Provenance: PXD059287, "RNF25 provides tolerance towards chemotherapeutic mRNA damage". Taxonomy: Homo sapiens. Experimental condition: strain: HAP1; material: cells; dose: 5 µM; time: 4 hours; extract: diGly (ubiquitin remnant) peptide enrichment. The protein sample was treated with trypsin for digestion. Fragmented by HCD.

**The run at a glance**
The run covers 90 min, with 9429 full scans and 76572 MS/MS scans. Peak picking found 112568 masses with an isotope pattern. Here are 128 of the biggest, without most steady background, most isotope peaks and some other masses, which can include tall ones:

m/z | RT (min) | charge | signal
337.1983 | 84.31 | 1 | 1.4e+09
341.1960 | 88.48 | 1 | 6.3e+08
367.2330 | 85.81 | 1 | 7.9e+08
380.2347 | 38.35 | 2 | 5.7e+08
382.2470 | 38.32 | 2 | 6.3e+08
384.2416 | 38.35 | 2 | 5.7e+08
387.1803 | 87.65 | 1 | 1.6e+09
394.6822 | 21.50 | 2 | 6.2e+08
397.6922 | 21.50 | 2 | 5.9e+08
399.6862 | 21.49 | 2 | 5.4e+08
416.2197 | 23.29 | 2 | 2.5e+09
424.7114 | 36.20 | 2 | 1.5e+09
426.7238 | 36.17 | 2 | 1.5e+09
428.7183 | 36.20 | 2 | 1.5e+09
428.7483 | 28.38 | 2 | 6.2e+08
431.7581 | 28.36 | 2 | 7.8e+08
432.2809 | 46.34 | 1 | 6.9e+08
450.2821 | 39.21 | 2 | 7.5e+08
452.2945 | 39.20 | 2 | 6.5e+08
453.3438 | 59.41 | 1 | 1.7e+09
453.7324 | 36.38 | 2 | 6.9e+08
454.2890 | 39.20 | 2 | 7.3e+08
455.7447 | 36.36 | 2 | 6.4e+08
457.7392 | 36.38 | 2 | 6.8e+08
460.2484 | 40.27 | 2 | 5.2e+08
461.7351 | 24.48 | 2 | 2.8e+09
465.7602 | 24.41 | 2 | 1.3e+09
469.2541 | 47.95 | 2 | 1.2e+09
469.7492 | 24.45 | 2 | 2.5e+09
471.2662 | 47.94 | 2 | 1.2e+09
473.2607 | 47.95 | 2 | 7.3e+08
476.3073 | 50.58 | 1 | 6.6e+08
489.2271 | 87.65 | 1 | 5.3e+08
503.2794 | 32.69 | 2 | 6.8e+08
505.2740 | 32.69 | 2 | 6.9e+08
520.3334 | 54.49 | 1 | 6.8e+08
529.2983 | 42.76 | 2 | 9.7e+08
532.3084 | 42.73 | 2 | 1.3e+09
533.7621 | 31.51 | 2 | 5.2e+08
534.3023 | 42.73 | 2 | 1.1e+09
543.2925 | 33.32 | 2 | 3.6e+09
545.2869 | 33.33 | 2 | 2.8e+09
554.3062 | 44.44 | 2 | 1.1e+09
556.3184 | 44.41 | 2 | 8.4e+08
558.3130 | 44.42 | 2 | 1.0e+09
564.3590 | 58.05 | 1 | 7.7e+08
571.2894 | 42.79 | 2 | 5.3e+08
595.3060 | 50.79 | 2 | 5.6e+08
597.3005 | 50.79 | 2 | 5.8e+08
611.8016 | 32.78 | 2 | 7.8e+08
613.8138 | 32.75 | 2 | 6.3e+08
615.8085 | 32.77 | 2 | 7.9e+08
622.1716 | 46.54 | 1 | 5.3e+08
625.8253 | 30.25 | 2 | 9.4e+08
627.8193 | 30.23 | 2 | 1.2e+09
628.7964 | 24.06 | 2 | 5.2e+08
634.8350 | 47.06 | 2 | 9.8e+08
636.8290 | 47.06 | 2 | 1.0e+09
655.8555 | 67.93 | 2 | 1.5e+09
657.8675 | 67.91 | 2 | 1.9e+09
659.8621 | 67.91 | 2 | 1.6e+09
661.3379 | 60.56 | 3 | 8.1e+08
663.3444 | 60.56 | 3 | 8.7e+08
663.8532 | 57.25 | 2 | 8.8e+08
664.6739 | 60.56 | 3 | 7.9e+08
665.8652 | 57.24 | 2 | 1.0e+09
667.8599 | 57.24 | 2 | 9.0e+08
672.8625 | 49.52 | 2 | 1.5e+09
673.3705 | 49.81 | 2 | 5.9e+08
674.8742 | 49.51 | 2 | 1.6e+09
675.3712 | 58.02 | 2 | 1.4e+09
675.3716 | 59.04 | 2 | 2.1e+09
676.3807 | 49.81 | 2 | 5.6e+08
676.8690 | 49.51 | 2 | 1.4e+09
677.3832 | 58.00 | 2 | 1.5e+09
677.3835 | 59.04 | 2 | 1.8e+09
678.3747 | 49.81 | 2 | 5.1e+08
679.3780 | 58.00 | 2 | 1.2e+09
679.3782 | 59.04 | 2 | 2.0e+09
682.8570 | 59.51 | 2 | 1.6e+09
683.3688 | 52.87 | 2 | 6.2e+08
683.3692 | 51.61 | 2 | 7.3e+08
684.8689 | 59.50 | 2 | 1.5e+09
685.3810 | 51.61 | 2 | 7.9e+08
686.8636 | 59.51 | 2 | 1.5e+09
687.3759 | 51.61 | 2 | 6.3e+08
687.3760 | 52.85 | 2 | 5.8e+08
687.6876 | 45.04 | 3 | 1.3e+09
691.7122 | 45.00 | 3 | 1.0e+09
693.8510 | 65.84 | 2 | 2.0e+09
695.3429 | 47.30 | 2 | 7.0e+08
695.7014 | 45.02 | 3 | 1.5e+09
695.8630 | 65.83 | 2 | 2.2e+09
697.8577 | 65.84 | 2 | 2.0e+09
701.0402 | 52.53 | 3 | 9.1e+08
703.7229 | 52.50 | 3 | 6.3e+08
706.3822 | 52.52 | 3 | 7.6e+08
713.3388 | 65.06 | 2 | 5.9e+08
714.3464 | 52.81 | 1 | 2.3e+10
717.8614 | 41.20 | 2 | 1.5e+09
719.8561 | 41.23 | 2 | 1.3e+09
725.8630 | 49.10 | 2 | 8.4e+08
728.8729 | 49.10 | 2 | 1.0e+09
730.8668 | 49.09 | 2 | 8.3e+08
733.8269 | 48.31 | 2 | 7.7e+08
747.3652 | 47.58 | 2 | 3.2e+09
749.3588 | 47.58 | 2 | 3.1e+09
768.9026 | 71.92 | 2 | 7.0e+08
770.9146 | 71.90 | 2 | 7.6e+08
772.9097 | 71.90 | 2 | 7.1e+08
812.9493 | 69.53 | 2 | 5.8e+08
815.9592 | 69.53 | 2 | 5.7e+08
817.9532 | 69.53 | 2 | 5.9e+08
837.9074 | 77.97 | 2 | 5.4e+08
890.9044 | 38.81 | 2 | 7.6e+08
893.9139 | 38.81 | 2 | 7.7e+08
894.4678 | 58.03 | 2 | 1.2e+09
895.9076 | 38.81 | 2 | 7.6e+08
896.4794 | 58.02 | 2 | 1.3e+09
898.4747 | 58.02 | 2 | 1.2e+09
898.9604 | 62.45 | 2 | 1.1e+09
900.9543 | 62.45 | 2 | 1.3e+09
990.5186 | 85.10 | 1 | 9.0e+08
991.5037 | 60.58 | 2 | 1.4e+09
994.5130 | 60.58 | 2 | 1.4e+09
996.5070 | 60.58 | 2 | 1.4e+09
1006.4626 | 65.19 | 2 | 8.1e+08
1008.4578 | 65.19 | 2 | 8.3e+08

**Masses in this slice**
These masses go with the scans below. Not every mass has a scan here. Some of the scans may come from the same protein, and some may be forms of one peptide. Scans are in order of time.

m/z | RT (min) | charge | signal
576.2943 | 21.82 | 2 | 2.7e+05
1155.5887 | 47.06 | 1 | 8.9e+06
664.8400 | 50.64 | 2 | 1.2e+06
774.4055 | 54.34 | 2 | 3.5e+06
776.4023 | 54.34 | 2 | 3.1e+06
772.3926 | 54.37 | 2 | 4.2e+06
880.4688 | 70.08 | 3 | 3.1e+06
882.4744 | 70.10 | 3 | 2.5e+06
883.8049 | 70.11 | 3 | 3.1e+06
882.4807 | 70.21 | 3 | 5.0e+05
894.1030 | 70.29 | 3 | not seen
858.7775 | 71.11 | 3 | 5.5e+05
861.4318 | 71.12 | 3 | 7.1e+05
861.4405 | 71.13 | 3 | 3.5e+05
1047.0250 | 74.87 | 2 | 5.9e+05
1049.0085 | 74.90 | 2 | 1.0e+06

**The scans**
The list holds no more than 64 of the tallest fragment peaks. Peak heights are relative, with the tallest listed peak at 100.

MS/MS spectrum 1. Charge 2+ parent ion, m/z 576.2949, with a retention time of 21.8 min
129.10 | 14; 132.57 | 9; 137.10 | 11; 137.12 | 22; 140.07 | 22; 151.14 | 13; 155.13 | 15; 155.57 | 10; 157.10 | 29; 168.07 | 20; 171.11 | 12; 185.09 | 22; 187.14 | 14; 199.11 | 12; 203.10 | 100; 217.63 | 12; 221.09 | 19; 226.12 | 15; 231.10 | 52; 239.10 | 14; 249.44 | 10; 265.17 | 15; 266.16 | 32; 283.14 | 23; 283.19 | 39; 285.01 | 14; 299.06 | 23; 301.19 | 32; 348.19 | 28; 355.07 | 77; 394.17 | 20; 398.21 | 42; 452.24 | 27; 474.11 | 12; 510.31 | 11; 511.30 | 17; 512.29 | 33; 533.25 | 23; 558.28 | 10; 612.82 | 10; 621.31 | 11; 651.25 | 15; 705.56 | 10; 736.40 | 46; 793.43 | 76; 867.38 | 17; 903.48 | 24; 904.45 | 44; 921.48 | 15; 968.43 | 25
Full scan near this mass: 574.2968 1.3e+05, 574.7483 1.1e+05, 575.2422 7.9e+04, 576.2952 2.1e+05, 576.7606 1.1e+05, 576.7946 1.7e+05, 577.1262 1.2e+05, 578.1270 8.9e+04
What each peak is: 155.13 = y1 +K[Label:13C(6)15N(2)], 283.19 = y2 +Q, 398.21 = y3 +D, 511.30 = y4 +I, 736.40 = y6 +PQ, 793.43 = y7 +G, 921.48 = y8 +Q, 231.10 = b2 +TE, 137.12 = y1-H2O, 265.17 = y2-H2O, 266.16 = y2-NH3, 903.48 = y8-H2O, 904.45 = y8-NH3, 452.24 = y8-H2O 2+, 203.10 = a2, 226.12 = int PQ
Peptide call: TEQGPQIDQK[Label:13C(6)15N(2)]
Match confidence: 99%
Not ruled out: none in contention

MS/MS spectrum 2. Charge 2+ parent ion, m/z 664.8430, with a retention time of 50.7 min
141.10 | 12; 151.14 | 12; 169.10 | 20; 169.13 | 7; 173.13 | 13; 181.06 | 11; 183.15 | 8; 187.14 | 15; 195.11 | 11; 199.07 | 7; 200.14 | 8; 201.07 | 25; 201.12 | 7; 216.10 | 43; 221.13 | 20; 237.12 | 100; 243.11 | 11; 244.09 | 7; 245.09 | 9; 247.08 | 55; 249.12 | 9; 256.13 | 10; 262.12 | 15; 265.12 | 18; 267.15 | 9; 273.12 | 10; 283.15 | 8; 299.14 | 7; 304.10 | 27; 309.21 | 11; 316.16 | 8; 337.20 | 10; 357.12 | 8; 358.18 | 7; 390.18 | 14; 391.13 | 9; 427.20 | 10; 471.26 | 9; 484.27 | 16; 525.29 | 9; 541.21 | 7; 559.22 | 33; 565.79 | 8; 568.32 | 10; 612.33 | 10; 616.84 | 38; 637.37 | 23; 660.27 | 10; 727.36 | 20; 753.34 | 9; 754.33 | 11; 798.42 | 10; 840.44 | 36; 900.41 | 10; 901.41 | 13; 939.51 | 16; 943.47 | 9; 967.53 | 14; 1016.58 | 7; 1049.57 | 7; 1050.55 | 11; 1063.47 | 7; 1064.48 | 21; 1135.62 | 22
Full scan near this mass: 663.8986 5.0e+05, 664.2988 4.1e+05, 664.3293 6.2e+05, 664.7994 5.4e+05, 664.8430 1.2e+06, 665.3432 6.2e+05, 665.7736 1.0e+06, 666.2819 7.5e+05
What each peak is: 151.14 = y1 +K[Label:2H(4)], 337.20 = y3 +GE, 484.27 = y4 +F, 612.33 = y5 +Q, 727.36 = y6 +D, 840.44 = y7 +L, 939.51 = y8 +V, 262.12 = b2 +FN, 390.18 = b3 +Q, 1050.55 = y9-NH3, 525.29 = y9-H2O 2+, 245.09 = b2-NH3
Peptide call: FNQVLDQFGEK[Label:2H(4)]
Match confidence: 99%
Not ruled out: none in contention

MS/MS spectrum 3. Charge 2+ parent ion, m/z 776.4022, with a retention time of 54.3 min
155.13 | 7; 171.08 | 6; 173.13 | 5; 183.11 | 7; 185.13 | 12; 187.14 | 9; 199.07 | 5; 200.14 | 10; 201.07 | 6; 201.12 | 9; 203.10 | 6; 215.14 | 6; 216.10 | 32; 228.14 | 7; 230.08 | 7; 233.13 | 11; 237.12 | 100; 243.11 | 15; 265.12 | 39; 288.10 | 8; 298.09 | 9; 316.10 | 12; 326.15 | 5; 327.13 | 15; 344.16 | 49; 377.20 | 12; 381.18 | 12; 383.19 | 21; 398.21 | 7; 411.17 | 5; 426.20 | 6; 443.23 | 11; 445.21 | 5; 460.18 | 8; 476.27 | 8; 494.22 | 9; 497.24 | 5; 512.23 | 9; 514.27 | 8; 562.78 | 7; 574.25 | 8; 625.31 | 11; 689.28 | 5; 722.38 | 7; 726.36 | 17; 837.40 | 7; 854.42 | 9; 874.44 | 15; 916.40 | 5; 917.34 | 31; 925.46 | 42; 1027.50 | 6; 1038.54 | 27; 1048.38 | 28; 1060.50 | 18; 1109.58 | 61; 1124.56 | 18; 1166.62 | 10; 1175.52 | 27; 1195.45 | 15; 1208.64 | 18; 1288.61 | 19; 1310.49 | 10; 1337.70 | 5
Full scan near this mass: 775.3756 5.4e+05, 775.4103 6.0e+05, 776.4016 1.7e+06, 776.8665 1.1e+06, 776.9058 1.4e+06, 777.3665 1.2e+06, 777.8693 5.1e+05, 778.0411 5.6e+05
What each peak is: 155.13 = y1 +K[+8.0142], 383.19 = y2 +C[+125.0477], 512.23 = y3 +E, 625.31 = y4 +L, 726.36 = y5 +T, 854.42 = y6 +Q, 925.46 = y7 +A, 1038.54 = y8 +I, 1109.58 = y9 +A, 1208.64 = y10 +V, 216.10 = b2 +TN, 344.16 = b3 +Q, 443.23 = b4 +V, 514.27 = b5 +A, 494.22 = y3-H2O, 837.40 = y6-NH3, 199.07 = b2-NH3, 326.15 = b3-H2O, 327.13 = b3-NH3, 426.20 = b4-NH3, 497.24 = b5-NH3
Peptide call: TNQVAIAQTLEC[+125.0477]K[+8.0142]
Match confidence: 90%
Not ruled out: none in contention

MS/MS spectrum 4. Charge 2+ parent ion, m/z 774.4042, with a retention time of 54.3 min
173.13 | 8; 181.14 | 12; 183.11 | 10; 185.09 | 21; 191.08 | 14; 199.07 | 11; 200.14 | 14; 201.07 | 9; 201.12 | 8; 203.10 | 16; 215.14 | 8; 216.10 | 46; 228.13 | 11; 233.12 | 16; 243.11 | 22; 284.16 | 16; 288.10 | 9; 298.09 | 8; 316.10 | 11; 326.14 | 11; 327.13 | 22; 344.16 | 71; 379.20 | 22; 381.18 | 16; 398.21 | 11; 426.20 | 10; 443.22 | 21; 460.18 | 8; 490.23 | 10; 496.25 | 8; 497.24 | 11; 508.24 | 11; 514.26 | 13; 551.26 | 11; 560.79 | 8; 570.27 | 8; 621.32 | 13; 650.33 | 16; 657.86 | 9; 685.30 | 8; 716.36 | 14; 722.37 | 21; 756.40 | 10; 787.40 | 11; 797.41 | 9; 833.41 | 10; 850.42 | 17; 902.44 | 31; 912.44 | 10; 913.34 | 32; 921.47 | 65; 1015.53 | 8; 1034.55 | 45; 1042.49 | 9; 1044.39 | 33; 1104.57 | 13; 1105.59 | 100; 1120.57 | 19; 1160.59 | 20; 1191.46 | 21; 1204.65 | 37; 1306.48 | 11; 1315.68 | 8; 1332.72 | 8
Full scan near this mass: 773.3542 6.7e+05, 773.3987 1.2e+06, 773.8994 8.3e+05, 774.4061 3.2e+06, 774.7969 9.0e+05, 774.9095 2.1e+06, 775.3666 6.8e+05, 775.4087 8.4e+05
Against scan 3, the neutral mass is about 4.00 Da lighter. Recurring here: that scan's b2, b3, b4 and b5. Moved by the same mass: that scan's y2 to 379.20, y3 to 508.24, y4 to 621.32, y5 to 722.37, y6 to 850.42.
What each peak is: 379.20 = y2 +C[+125.0477]K[+4.0251], 508.24 = y3 +E, 621.32 = y4 +L, 722.37 = y5 +T, 850.42 = y6 +Q, 921.47 = y7 +A, 1034.55 = y8 +I, 1105.59 = y9 +A, 1204.65 = y10 +V, 1332.72 = y11 +Q, 216.10 = b2 +TN, 344.16 = b3 +Q, 443.22 = b4 +V, 514.26 = b5 +A, 490.23 = y3-H2O, 1315.68 = y11-NH3, 657.86 = y11-H2O 2+, 199.07 = b2-NH3, 326.14 = b3-H2O, 327.13 = b3-NH3, 426.20 = b4-NH3, 496.25 = b5-H2O, 497.24 = b5-NH3, 200.14 = int QV-CO, 215.14 = int TL, 228.13 = int QV, 243.11 = int NQ
Peptide call: TNQVAIAQTLEC[+125.0477]K[+4.0251]
Match confidence: 90%
Not ruled out: none in contention

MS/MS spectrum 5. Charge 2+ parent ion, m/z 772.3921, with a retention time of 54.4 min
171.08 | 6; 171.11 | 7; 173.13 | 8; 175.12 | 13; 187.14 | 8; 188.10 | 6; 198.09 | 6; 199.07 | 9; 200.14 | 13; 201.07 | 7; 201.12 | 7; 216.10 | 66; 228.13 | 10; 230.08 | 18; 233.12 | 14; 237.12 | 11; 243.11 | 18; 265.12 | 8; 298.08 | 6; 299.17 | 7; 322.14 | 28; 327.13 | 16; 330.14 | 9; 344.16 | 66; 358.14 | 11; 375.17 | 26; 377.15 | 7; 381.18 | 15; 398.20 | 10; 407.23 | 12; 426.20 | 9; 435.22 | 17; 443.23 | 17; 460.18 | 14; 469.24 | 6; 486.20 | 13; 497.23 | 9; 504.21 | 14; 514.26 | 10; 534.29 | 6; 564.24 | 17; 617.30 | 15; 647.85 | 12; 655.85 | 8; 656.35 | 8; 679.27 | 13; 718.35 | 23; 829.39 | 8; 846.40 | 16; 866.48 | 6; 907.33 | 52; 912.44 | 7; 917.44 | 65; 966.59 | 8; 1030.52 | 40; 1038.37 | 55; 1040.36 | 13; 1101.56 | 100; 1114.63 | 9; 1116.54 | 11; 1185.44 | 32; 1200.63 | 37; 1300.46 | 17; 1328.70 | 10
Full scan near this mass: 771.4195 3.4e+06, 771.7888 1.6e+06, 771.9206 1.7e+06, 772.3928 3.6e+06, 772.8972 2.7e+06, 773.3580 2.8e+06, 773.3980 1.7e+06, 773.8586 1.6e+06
Against scan 4, this peptide measures about 4.02 Da lighter. The peaks in common include that scan's b2, b3, b4 and b5. Shifted by that mass: that scan's y2 to 375.17, y3 to 504.21, y4 to 617.30, y5 to 718.35, y6 to 846.40.
What each peak is: 375.17 = y2 +C[+125.0477]K, 504.21 = y3 +E, 617.30 = y4 +L, 718.35 = y5 +T, 846.40 = y6 +Q, 917.44 = y7 +A, 1030.52 = y8 +I, 1101.56 = y9 +A, 1200.63 = y10 +V, 216.10 = b2 +TN, 344.16 = b3 +Q, 443.23 = b4 +V, 514.26 = b5 +A, 486.20 = y3-H2O, 655.85 = y11-H2O 2+, 198.09 = b2-H2O, 199.07 = b2-NH3, 327.13 = b3-NH3, 426.20 = b4-NH3, 497.23 = b5-NH3, 188.10 = a2, 171.11 = int VA, 200.14 = int QV-CO, 228.13 = int QV, 243.11 = int NQ, 299.17 = int QVA, 656.35 = y11-H2O 2+ isotope
Peptide call: TNQVAIAQTLEC[+125.0477]K
Match confidence: 90%
Not ruled out: none in contention

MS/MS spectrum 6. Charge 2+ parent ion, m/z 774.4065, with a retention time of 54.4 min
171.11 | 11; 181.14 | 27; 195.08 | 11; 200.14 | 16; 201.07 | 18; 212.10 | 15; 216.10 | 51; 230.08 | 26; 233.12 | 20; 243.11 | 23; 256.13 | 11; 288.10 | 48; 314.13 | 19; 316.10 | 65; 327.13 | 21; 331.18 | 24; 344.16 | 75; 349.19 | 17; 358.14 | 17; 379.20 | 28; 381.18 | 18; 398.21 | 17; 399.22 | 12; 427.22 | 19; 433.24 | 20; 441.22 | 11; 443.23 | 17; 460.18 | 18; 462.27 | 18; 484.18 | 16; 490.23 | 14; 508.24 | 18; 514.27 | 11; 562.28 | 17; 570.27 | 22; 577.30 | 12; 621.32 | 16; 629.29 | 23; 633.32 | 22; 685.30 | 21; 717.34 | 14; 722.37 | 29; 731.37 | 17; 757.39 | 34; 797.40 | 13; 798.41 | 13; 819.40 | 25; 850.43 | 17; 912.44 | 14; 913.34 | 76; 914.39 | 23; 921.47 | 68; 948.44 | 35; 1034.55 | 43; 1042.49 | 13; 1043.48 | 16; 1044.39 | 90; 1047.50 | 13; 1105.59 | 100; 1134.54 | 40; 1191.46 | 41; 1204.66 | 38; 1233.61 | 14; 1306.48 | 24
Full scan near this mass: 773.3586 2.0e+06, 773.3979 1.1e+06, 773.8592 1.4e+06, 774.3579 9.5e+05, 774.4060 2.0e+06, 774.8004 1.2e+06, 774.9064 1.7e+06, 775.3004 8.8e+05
The same precursor as scan 4 and at about the same time. Shared peaks include that scan's y3, y4, y5, y6, y7, y8, y9 and y10.
What each peak is: 379.20 = y2 +C[+125.0477]K[+4.0251], 508.24 = y3 +E, 621.32 = y4 +L, 722.37 = y5 +T, 850.43 = y6 +Q, 921.47 = y7 +A, 1034.55 = y8 +I, 1105.59 = y9 +A, 1204.66 = y10 +V, 216.10 = b2 +TN, 344.16 = b3 +Q, 443.23 = b4 +V, 514.27 = b5 +A, 490.23 = y3-H2O, 327.13 = b3-NH3
Peptide call: TNQVAIAQTLEC[+125.0477]K[+4.0251]
Match confidence: 90%
Not ruled out: none in contention

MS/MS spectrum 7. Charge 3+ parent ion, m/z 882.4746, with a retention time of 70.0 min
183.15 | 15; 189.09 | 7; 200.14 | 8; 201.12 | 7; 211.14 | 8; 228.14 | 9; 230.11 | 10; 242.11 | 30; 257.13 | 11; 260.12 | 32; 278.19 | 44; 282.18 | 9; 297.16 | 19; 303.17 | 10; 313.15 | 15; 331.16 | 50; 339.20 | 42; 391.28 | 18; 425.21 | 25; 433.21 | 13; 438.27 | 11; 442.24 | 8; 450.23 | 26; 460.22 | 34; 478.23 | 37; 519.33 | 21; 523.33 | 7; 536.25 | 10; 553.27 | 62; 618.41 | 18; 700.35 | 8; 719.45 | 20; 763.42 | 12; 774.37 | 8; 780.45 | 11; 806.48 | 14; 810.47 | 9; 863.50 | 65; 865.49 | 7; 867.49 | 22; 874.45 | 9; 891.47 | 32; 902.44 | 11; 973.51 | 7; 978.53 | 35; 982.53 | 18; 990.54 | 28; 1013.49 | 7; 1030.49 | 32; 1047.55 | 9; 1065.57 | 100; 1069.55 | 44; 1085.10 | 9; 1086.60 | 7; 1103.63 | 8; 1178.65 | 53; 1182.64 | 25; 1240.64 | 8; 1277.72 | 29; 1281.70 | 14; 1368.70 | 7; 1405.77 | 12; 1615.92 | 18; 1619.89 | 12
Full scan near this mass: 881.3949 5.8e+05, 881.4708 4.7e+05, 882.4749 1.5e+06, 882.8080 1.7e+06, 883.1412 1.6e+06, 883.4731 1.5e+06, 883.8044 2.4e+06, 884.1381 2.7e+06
What each peak is: 278.19 = y2 +PR[Label:13C(6)], 391.28 = y3 +L, 519.33 = y4 +Q, 618.41 = y5 +V, 719.45 = y6 +T, 806.48 = y7 +S, 863.50 = y8 +G, 978.53 = y9 +D, 1065.57 = y10 +S, 1178.65 = y11 +L, 1277.72 = y12 +V, 1405.77 = y13 +Q, 1615.92 = y15 +PL, 189.09 = b2 +TS, 260.12 = b3 +A, 331.16 = b4 +A, 478.23 = b5 +F, 774.37 = b8 +PAQ, 902.44 = b9 +Q, 1030.49 = b10 +Q, 1240.64 = b12 +PL, 1368.70 = b13 +Q, 1047.55 = y10-H2O, 242.11 = b3-H2O, 313.15 = b4-H2O, 460.22 = b5-H2O, 303.17 = a4, 450.23 = a5, 183.15 = int PL-CO, 200.14 = int QV-CO, 201.12 = int LS, 211.14 = int PL, 228.14 = int QV, 230.11 = int SAA, 257.13 = int QQ, 297.16 = int PAQ, 339.20 = int QPL, 425.21 = int PAQQ, 438.27 = int PLQV, 553.27 = int PAQQQ
Peptide call: TSAAFPAQQQPLQVLSDGSTVQLPR[Label:13C(6)]
Match confidence: 99%
Not ruled out: none in contention

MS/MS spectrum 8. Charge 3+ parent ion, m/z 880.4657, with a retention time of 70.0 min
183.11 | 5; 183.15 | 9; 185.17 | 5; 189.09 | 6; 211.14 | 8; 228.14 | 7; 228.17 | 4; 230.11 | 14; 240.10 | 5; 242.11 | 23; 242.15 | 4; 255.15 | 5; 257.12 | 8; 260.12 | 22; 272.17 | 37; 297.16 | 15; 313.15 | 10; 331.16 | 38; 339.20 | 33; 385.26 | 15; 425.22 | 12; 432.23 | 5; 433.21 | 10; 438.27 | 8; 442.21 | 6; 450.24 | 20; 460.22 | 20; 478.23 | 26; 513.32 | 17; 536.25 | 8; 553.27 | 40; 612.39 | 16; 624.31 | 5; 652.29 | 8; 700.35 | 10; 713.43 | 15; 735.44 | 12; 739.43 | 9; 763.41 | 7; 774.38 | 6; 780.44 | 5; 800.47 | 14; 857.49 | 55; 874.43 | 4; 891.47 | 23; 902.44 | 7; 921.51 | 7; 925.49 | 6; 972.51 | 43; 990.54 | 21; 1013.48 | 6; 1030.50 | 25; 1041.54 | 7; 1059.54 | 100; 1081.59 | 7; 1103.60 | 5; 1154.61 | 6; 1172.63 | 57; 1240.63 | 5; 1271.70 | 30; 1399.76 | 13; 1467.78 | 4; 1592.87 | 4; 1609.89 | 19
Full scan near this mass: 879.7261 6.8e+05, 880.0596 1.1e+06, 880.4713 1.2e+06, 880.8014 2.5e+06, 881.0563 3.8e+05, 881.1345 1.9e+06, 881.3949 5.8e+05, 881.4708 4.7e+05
Compared with scan 7, the neutral mass is about 6.03 Da lighter. Shared peaks include that scan's b2, b3, b4, b5, b8, b9, b10 and b12. Moved by the same mass: scan 7's y2 to 272.17, y3 to 385.26, y4 to 513.32, y5 to 612.39, y6 to 713.43.
What each peak is: 272.17 = y2 +PR, 385.26 = y3 +L, 513.32 = y4 +Q, 612.39 = y5 +V, 713.43 = y6 +T, 800.47 = y7 +S, 857.49 = y8 +G, 972.51 = y9 +D, 1059.54 = y10 +S, 1172.63 = y11 +L, 1271.70 = y12 +V, 1399.76 = y13 +Q, 1609.89 = y15 +PL, 1081.59 = y20 2+, 189.09 = b2 +TS, 260.12 = b3 +A, 331.16 = b4 +A, 478.23 = b5 +F, 774.38 = b8 +PAQ, 902.44 = b9 +Q, 1030.50 = b10 +Q, 1240.63 = b12 +PL, 1467.78 = b14 +QV, 255.15 = y2-NH3, 1041.54 = y10-H2O, 1154.61 = y11-H2O, 1592.87 = y15-NH3, 242.11 = b3-H2O, 313.15 = b4-H2O, 460.22 = b5-H2O, 450.24 = a5, 183.15 = int PL-CO, 211.14 = int PL, 228.14 = int QV, 230.11 = int SAA, 242.15 = int LQ, 257.12 = int QQ, 297.16 = int PAQ, 339.20 = int QPL, 425.22 = int PAQQ, 438.27 = int PLQV, 553.27 = int PAQQQ
Peptide call: TSAAFPAQQQPLQVLSDGSTVQLPR
Match confidence: 99%
Not ruled out: none in contention

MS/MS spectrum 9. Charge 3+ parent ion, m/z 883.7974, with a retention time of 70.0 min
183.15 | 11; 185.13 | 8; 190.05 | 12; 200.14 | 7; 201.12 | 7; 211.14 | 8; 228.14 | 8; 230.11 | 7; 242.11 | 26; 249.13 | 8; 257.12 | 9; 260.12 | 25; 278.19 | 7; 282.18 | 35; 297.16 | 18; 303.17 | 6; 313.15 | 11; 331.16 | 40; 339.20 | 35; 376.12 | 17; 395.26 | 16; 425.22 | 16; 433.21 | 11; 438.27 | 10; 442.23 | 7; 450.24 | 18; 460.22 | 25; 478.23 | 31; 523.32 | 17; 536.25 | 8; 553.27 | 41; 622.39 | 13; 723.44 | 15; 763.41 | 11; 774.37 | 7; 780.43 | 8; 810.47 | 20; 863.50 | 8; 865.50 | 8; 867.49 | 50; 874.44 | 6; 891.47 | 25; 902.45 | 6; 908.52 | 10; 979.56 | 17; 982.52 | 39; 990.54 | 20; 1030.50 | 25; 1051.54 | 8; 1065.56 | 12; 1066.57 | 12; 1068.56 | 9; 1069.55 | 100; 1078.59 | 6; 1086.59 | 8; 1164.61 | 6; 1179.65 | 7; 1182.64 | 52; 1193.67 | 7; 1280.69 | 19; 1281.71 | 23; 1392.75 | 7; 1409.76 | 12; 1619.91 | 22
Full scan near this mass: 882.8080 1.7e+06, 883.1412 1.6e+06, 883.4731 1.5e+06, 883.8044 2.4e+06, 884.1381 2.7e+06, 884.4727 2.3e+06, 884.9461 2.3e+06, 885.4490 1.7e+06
Compared with scan 8, this peptide measures about 10.00 Da heavier. Shared peaks include scan 8's b3, b4, b5, b8 and b10. Moved by the same mass: scan 8's y4 to 523.32, y5 to 622.39, y7 to 810.47, y8 to 867.49, y9 to 982.52.
What each peak is: 185.13 = y1 +R[Label:13C(6)15N(4)], 282.18 = y2 +P, 395.26 = y3 +L, 523.32 = y4 +Q, 622.39 = y5 +V, 723.44 = y6 +T, 810.47 = y7 +S, 867.49 = y8 +G, 982.52 = y9 +D, 1069.55 = y10 +S, 1182.64 = y11 +L, 1281.71 = y12 +V, 1409.76 = y13 +Q, 1619.91 = y15 +PL, 1086.59 = y20 2+, 260.12 = b3 +TSA, 331.16 = b4 +A, 478.23 = b5 +F, 774.37 = b8 +PAQ, 1030.50 = b10 +QQ, 1051.54 = y10-H2O, 1392.75 = y13-NH3, 242.11 = b3-H2O, 313.15 = b4-H2O, 460.22 = b5-H2O, 303.17 = a4, 450.24 = a5, 183.15 = int PL-CO, 200.14 = int QV-CO, 201.12 = int LS, 211.14 = int PL, 228.14 = int QV, 230.11 = int SAA, 257.12 = int QQ, 297.16 = int PAQ, 339.20 = int QPL, 425.22 = int PAQQ, 438.27 = int PLQV, 553.27 = int PAQQQ
Peptide call: TSAAFPAQQQPLQVLSDGSTVQLPR[Label:13C(6)15N(4)]
Match confidence: 99%
Not ruled out: none in contention

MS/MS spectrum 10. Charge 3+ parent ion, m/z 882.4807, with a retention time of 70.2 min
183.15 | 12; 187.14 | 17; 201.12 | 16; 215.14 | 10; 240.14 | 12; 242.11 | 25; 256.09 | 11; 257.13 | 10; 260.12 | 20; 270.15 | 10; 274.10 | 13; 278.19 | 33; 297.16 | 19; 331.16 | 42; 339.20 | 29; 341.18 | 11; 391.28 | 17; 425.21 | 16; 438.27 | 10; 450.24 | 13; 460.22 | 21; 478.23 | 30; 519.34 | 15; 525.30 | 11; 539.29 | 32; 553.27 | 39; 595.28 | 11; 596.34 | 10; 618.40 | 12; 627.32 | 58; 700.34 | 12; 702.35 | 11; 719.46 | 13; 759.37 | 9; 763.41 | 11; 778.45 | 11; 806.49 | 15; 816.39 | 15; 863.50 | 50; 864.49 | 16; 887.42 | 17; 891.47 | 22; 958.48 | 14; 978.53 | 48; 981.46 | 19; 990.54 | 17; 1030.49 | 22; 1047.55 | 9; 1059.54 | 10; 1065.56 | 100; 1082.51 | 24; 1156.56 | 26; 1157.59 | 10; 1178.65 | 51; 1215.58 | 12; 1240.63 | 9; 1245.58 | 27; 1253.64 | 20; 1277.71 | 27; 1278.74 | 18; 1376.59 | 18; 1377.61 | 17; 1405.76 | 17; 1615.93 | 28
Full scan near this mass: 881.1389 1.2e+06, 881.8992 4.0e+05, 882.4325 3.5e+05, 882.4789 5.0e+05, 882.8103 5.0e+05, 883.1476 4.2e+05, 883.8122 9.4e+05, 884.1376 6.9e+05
The same precursor as scan 7 and at about the same time. Shared peaks include scan 7's y6, y7, y8, y9, y10, y11, y12 and y13.
What each peak is: 278.19 = y2 +PR[Label:13C(6)], 391.28 = y3 +L, 519.34 = y4 +Q, 618.40 = y5 +V, 719.46 = y6 +T, 806.49 = y7 +S, 863.50 = y8 +G, 978.53 = y9 +D, 1065.56 = y10 +S, 1178.65 = y11 +L, 1277.71 = y12 +V, 1405.76 = y13 +Q, 260.12 = b3 +TSA, 331.16 = b4 +A, 478.23 = b5 +F, 1030.49 = b10, 1240.63 = b12 +PL, 1047.55 = y10-H2O, 242.11 = b3-H2O, 460.22 = b5-H2O, 450.24 = a5, 201.12 = int LS, 257.13 = int QQ, 297.16 = int PAQ, 339.20 = int QPL, 425.21 = int PAQQ, 438.27 = int PLQV, 553.27 = int PAQQQ
Peptide call: TSAAFPAQQQPLQVLSDGSTVQLPR[Label:13C(6)]
Match confidence: 90%
Not ruled out: none in contention

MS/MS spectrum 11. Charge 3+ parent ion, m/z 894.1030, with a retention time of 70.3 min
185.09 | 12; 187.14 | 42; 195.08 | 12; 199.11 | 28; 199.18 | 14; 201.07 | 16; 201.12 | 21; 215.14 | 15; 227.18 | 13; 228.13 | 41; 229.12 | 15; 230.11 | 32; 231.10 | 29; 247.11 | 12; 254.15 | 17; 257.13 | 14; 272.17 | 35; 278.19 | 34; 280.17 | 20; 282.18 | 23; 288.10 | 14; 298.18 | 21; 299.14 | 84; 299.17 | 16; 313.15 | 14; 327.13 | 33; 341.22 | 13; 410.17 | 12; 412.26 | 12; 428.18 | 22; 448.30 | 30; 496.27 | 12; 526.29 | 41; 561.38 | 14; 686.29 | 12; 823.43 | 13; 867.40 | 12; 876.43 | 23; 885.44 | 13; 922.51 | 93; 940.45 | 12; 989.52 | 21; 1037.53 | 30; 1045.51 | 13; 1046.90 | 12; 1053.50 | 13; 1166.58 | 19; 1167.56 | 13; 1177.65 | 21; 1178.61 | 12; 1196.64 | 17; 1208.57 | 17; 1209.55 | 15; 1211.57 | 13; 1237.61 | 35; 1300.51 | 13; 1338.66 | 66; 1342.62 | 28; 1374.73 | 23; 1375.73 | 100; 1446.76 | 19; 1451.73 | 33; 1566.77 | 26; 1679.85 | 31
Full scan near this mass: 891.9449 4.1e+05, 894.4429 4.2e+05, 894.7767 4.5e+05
What each peak is: 496.27 = y4, 922.51 = y7 +PSK[GG], 1037.53 = y8 +D, 1166.58 = y9 +E, 1237.61 = y10 +A, 1338.66 = y11 +T, 1451.73 = y12 +I, 1566.77 = y13 +D, 1679.85 = y14 +L, 327.13 = b2 +YY, 428.18 = b3 +T, 410.17 = b3-H2O, 686.29 = b5-H2O, 1211.57 = b10-H2O, 1209.55 = b20-NH3 2+, 299.14 = a2, 280.17 = int PTV-H2O, 298.18 = int PTV, 526.29 = int PTVLD
Peptide call: YYTEFPTVLDITAEDPSK[GG]SYVK
Match confidence: 98%
Not ruled out: none in contention

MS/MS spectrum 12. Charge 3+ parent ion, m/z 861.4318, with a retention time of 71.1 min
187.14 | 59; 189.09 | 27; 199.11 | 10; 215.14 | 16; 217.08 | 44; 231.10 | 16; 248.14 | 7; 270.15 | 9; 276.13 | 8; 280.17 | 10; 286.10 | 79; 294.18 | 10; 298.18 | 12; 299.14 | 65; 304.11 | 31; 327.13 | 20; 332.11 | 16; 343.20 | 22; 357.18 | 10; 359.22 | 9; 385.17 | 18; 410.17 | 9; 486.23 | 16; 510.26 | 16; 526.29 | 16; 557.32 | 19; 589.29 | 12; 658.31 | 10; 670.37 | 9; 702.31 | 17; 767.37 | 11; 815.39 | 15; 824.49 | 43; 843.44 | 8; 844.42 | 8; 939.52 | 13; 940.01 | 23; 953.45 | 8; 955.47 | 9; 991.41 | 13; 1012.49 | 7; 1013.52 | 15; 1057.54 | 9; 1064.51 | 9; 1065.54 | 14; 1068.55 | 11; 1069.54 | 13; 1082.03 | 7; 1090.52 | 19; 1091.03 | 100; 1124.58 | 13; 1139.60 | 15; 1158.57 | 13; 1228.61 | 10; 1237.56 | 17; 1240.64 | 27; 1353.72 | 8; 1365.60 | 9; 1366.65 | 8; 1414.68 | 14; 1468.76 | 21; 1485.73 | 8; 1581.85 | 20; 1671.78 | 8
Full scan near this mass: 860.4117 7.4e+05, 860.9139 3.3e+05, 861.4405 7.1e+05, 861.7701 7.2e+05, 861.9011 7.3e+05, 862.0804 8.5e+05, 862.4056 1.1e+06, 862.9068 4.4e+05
Against scan 11, this peptide measures about 98.01 Da lighter. Recurring here: scan 11's b2. Moved by the same mass: that scan's y7 to 824.49, y8 to 939.52, y9 to 1068.55, y10 to 1139.60, y11 to 1240.64.
What each peak is: 824.49 = y7, 939.52 = y8 +D, 1068.55 = y9 +E, 1139.60 = y10 +A, 1240.64 = y11 +T, 1353.72 = y12 +I, 1468.76 = y13 +D, 1581.85 = y14 +L, 940.01 = y17 2+ +PTV, 1013.52 = y18 2+ +F, 327.13 = b2 +YY, 1069.54 = y19-NH3 2+, 410.17 = b3-H2O, 299.14 = a2, 280.17 = int PTV-H2O, 298.18 = int PTV, 526.29 = int PTVLD, 670.37 = int PSK[Label:13C(6)15N(2)]SYV
Peptide call: YYTEFPTVLDITAEDPSK[Label:13C(6)15N(2)]SYVK[Label:13C(6)15N(2)]
Match confidence: 99%
Not ruled out: none in contention

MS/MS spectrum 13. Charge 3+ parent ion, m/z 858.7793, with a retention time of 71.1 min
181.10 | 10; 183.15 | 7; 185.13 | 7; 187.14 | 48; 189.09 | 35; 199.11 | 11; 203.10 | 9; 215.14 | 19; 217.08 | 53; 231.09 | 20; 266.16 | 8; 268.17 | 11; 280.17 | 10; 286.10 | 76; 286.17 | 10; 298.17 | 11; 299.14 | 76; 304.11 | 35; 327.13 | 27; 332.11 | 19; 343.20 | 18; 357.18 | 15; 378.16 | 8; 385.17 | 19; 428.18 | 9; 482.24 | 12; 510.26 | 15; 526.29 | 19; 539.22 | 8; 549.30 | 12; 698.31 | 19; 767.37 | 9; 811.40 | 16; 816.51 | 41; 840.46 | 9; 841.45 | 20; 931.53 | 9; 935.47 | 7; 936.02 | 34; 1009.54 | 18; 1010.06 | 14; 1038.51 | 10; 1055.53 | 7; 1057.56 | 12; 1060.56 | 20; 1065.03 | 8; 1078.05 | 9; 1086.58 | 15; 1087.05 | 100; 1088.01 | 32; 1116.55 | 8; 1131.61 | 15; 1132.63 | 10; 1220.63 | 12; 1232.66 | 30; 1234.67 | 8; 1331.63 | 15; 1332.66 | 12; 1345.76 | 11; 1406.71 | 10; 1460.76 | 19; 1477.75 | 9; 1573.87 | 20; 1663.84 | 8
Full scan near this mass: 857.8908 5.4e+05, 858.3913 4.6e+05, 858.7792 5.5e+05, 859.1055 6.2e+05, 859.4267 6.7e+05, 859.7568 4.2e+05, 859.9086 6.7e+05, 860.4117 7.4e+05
Relative to scan 12, the neutral mass is about 7.96 Da lighter. Shared peaks include scan 12's b2. Moved by the same mass, divided by the ion's charge: scan 12's y11 to 1232.66, y12 to 1345.76, y14 to 1573.87, y17 2+ to 936.02, y18 2+ to 1009.54.
What each peak is: 816.51 = y7, 931.53 = y8 +D, 1060.56 = y9 +E, 1131.61 = y10 +A, 1232.66 = y11 +T, 1345.76 = y12 +I, 1460.76 = y13 +D, 1573.87 = y14 +L, 936.02 = y17 2+ +PTV, 1009.54 = y18 2+ +F, 327.13 = b2 +YY, 428.18 = b3 +T, 539.22 = b4-H2O, 299.14 = a2, 280.17 = int PTV-H2O, 298.17 = int PTV, 378.16 = int TEF, 526.29 = int PTVLD
Peptide call: YYTEFPTVLDITAEDPSK[Label:2H(4)]SYVK[Label:2H(4)]
Match confidence: 99%
Not ruled out: none in contention

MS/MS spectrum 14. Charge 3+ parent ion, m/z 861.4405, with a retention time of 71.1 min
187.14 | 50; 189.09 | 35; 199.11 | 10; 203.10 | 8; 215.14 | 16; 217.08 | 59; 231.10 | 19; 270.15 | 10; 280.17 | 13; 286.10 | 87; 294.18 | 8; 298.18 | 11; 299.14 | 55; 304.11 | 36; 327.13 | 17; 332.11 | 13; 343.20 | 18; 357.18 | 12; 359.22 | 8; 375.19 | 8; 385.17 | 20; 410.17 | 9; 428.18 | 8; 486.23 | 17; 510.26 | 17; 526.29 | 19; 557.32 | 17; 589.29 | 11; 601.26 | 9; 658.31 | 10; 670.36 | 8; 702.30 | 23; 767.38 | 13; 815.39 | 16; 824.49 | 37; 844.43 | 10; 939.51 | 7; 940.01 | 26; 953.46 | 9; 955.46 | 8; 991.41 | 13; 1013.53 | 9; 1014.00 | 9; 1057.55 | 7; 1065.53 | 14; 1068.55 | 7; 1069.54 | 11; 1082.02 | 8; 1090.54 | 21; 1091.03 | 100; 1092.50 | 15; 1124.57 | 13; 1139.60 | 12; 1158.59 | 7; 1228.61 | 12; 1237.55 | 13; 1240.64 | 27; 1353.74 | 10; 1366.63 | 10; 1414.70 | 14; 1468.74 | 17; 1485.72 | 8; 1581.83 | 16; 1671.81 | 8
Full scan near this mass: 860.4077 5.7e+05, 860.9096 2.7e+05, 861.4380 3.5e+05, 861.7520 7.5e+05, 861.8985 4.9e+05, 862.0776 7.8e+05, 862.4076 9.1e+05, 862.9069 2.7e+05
Same precursor as scan 12 and at about the same time. The peaks in common include that scan's y8, y9, y10, y11, y12, y13, y14 and y17 2+.
What each peak is: 824.49 = y7, 939.51 = y8 +D, 1068.55 = y9 +E, 1139.60 = y10 +A, 1240.64 = y11 +T, 1353.74 = y12 +I, 1468.74 = y13 +D, 1581.83 = y14 +L, 940.01 = y17 2+ +PTV, 327.13 = b2 +YY, 428.18 = b3 +T, 1069.54 = y19-NH3 2+, 410.17 = b3-H2O, 299.14 = a2, 280.17 = int PTV-H2O, 298.18 = int PTV, 526.29 = int PTVLD
Peptide call: YYTEFPTVLDITAEDPSK[Label:13C(6)15N(2)]SYVK[Label:13C(6)15N(2)]
Match confidence: 99%
Not ruled out: none in contention

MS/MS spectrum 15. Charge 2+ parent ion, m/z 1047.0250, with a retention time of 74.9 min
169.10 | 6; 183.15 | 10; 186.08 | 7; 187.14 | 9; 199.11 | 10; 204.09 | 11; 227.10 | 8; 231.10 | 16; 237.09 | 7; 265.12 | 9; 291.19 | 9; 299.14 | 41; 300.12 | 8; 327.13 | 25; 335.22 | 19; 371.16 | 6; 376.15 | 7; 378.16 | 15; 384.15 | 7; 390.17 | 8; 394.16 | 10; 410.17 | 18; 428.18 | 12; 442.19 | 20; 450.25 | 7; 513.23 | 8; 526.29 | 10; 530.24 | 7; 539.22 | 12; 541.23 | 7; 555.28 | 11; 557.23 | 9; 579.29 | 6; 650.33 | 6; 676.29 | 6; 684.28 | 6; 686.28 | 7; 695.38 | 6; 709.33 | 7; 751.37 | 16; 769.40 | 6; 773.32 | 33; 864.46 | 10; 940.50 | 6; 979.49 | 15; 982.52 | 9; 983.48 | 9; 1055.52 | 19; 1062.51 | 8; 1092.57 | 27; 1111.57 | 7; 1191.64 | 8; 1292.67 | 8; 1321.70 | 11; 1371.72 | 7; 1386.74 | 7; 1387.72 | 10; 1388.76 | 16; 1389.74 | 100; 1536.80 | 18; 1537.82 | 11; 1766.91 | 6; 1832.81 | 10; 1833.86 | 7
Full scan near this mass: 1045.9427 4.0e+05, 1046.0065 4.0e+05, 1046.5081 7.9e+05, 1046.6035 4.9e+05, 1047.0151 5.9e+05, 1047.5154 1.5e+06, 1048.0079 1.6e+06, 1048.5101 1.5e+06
Compared with scan 13, the neutral mass is about 481.28 Da lighter. Shared peaks include that scan's b2 and b3. Moved by the same mass: scan 13's y7 to 335.22 (y3 here), y8 to 450.25 (y4 here), y9 to 579.29 (y5 here), y10 to 650.33 (y6 here), y11 to 751.37 (y7 here).
What each peak is: 335.22 = y3 +PSK[Label:2H(4)], 450.25 = y4 +D, 579.29 = y5 +E, 650.33 = y6 +A, 751.37 = y7 +T, 864.46 = y8 +I, 979.49 = y9 +D, 1092.57 = y10 +L, 1191.64 = y11 +V, 1292.67 = y12 +T, 1389.74 = y13 +P, 695.38 = y13 2+, 1536.80 = y14 +F, 1766.91 = y16 +TE, 327.13 = b2 +YY, 428.18 = b3 +T, 557.23 = b4 +E, 1371.72 = y13-H2O, 410.17 = b3-H2O, 539.22 = b4-H2O, 686.28 = b5-H2O, 299.14 = a2, 199.11 = int PT, 231.10 = int TE, 265.12 = int YT, 300.12 = int DPS, 376.15 = int YTE-H2O, 378.16 = int TEF, 394.16 = int YTE, 526.29 = int PTVLD, 541.23 = int YTEF
Peptide call: YYTEFPTVLDITAEDPSK[Label:2H(4)]
Match confidence: 99%
Not ruled out: none in contention

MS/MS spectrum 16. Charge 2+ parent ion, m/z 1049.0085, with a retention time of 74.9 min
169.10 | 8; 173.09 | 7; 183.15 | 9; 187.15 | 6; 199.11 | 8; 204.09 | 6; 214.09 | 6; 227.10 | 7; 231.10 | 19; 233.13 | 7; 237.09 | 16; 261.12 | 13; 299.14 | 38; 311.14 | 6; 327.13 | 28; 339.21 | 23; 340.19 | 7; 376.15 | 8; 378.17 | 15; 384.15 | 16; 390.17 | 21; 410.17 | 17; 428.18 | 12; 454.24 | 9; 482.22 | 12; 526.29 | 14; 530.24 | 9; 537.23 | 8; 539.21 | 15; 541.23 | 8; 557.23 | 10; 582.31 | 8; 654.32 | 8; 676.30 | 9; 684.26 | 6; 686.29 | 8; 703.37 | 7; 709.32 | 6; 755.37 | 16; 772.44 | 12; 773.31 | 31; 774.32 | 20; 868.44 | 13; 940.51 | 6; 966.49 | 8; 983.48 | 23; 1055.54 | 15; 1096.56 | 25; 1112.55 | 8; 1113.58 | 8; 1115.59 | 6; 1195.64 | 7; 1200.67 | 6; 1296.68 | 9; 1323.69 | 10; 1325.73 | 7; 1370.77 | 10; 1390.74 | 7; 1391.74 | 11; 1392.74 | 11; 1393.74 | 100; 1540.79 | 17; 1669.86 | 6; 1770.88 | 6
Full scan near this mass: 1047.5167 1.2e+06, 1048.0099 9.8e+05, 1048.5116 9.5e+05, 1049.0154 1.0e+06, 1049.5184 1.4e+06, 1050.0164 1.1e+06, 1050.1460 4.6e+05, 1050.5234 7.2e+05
Against scan 12, the neutral mass is about 485.27 Da lighter. Recurring here: scan 12's b2. Shifted by that mass: that scan's y7 to 339.21 (y3 here), y8 to 454.24 (y4 here), y10 to 654.32 (y6 here), y11 to 755.37 (y7 here), y12 to 868.44 (y8 here).
What each peak is: 339.21 = y3 +PSK[Label:13C(6)15N(2)], 454.24 = y4 +D, 654.32 = y6 +AE, 755.37 = y7 +T, 868.44 = y8 +I, 983.48 = y9 +D, 1096.56 = y10 +L, 1195.64 = y11 +V, 1296.68 = y12 +T, 1393.74 = y13 +P, 1540.79 = y14 +F, 1669.86 = y15 +E, 1770.88 = y16 +T, 327.13 = b2 +YY, 428.18 = b3 +T, 557.23 = b4 +E, 410.17 = b3-H2O, 539.21 = b4-H2O, 686.29 = b5-H2O, 299.14 = a2, 173.09 = int TA, 199.11 = int PT, 231.10 = int TE, 378.17 = int TEF, 526.29 = int PTVLD, 541.23 = int YTEF
Peptide call: YYTEFPTVLDITAEDPSK[Label:13C(6)15N(2)]
Match confidence: 99%
Not ruled out: none in contention

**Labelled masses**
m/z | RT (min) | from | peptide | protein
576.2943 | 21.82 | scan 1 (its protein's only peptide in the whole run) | TEQGPQIDQK[Label:13C(6)15N(2)] | ALDH1A3 (rests on one peptide)
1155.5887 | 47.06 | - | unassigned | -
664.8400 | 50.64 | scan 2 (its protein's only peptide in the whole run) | FNQVLDQFGEK[Label:2H(4)] | PSMD3 (rests on one peptide)
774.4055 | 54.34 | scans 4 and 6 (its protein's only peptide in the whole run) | TNQVAIAQTLEC[+125.0477]K[+4.0251] | NOCT (rests on one peptide)
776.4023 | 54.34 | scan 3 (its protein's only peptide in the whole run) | TNQVAIAQTLEC[+125.0477]K[+8.0142] | NOCT (rests on one peptide)
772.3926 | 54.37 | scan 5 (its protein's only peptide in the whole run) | TNQVAIAQTLEC[+125.0477]K | NOCT (rests on one peptide)
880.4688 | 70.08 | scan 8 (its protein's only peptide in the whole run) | TSAAFPAQQQPLQVLSDGSTVQLPR | EP400P1 (rests on one peptide)
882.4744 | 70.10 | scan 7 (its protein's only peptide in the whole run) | TSAAFPAQQQPLQVLSDGSTVQLPR[Label:13C(6)] | EP400P1 (rests on one peptide)
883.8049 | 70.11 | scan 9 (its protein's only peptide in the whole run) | TSAAFPAQQQPLQVLSDGSTVQLPR[Label:13C(6)15N(4)] | EP400P1 (rests on one peptide)
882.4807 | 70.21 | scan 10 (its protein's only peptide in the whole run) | TSAAFPAQQQPLQVLSDGSTVQLPR[Label:13C(6)] | EP400P1 (rests on one peptide)
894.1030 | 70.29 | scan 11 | YYTEFPTVLDITAEDPSK[GG]SYVK | HAT1
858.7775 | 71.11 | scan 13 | YYTEFPTVLDITAEDPSK[Label:2H(4)]SYVK[Label:2H(4)] | HAT1
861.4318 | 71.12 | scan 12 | YYTEFPTVLDITAEDPSK[Label:13C(6)15N(2)]SYVK[Label:13C(6)15N(2)] | HAT1
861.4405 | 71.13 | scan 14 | YYTEFPTVLDITAEDPSK[Label:13C(6)15N(2)]SYVK[Label:13C(6)15N(2)] | HAT1
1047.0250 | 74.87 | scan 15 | YYTEFPTVLDITAEDPSK[Label:2H(4)] | HAT1
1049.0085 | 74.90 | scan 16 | YYTEFPTVLDITAEDPSK[Label:13C(6)15N(2)] | HAT1

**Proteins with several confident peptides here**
- Scans 11, 12, 13, 14, 15 and 16: 2 peptides of Histone acetyltransferase type B catalytic subunit (HAT1, O14929). These scans cover residues 263-284 of its 419 residues.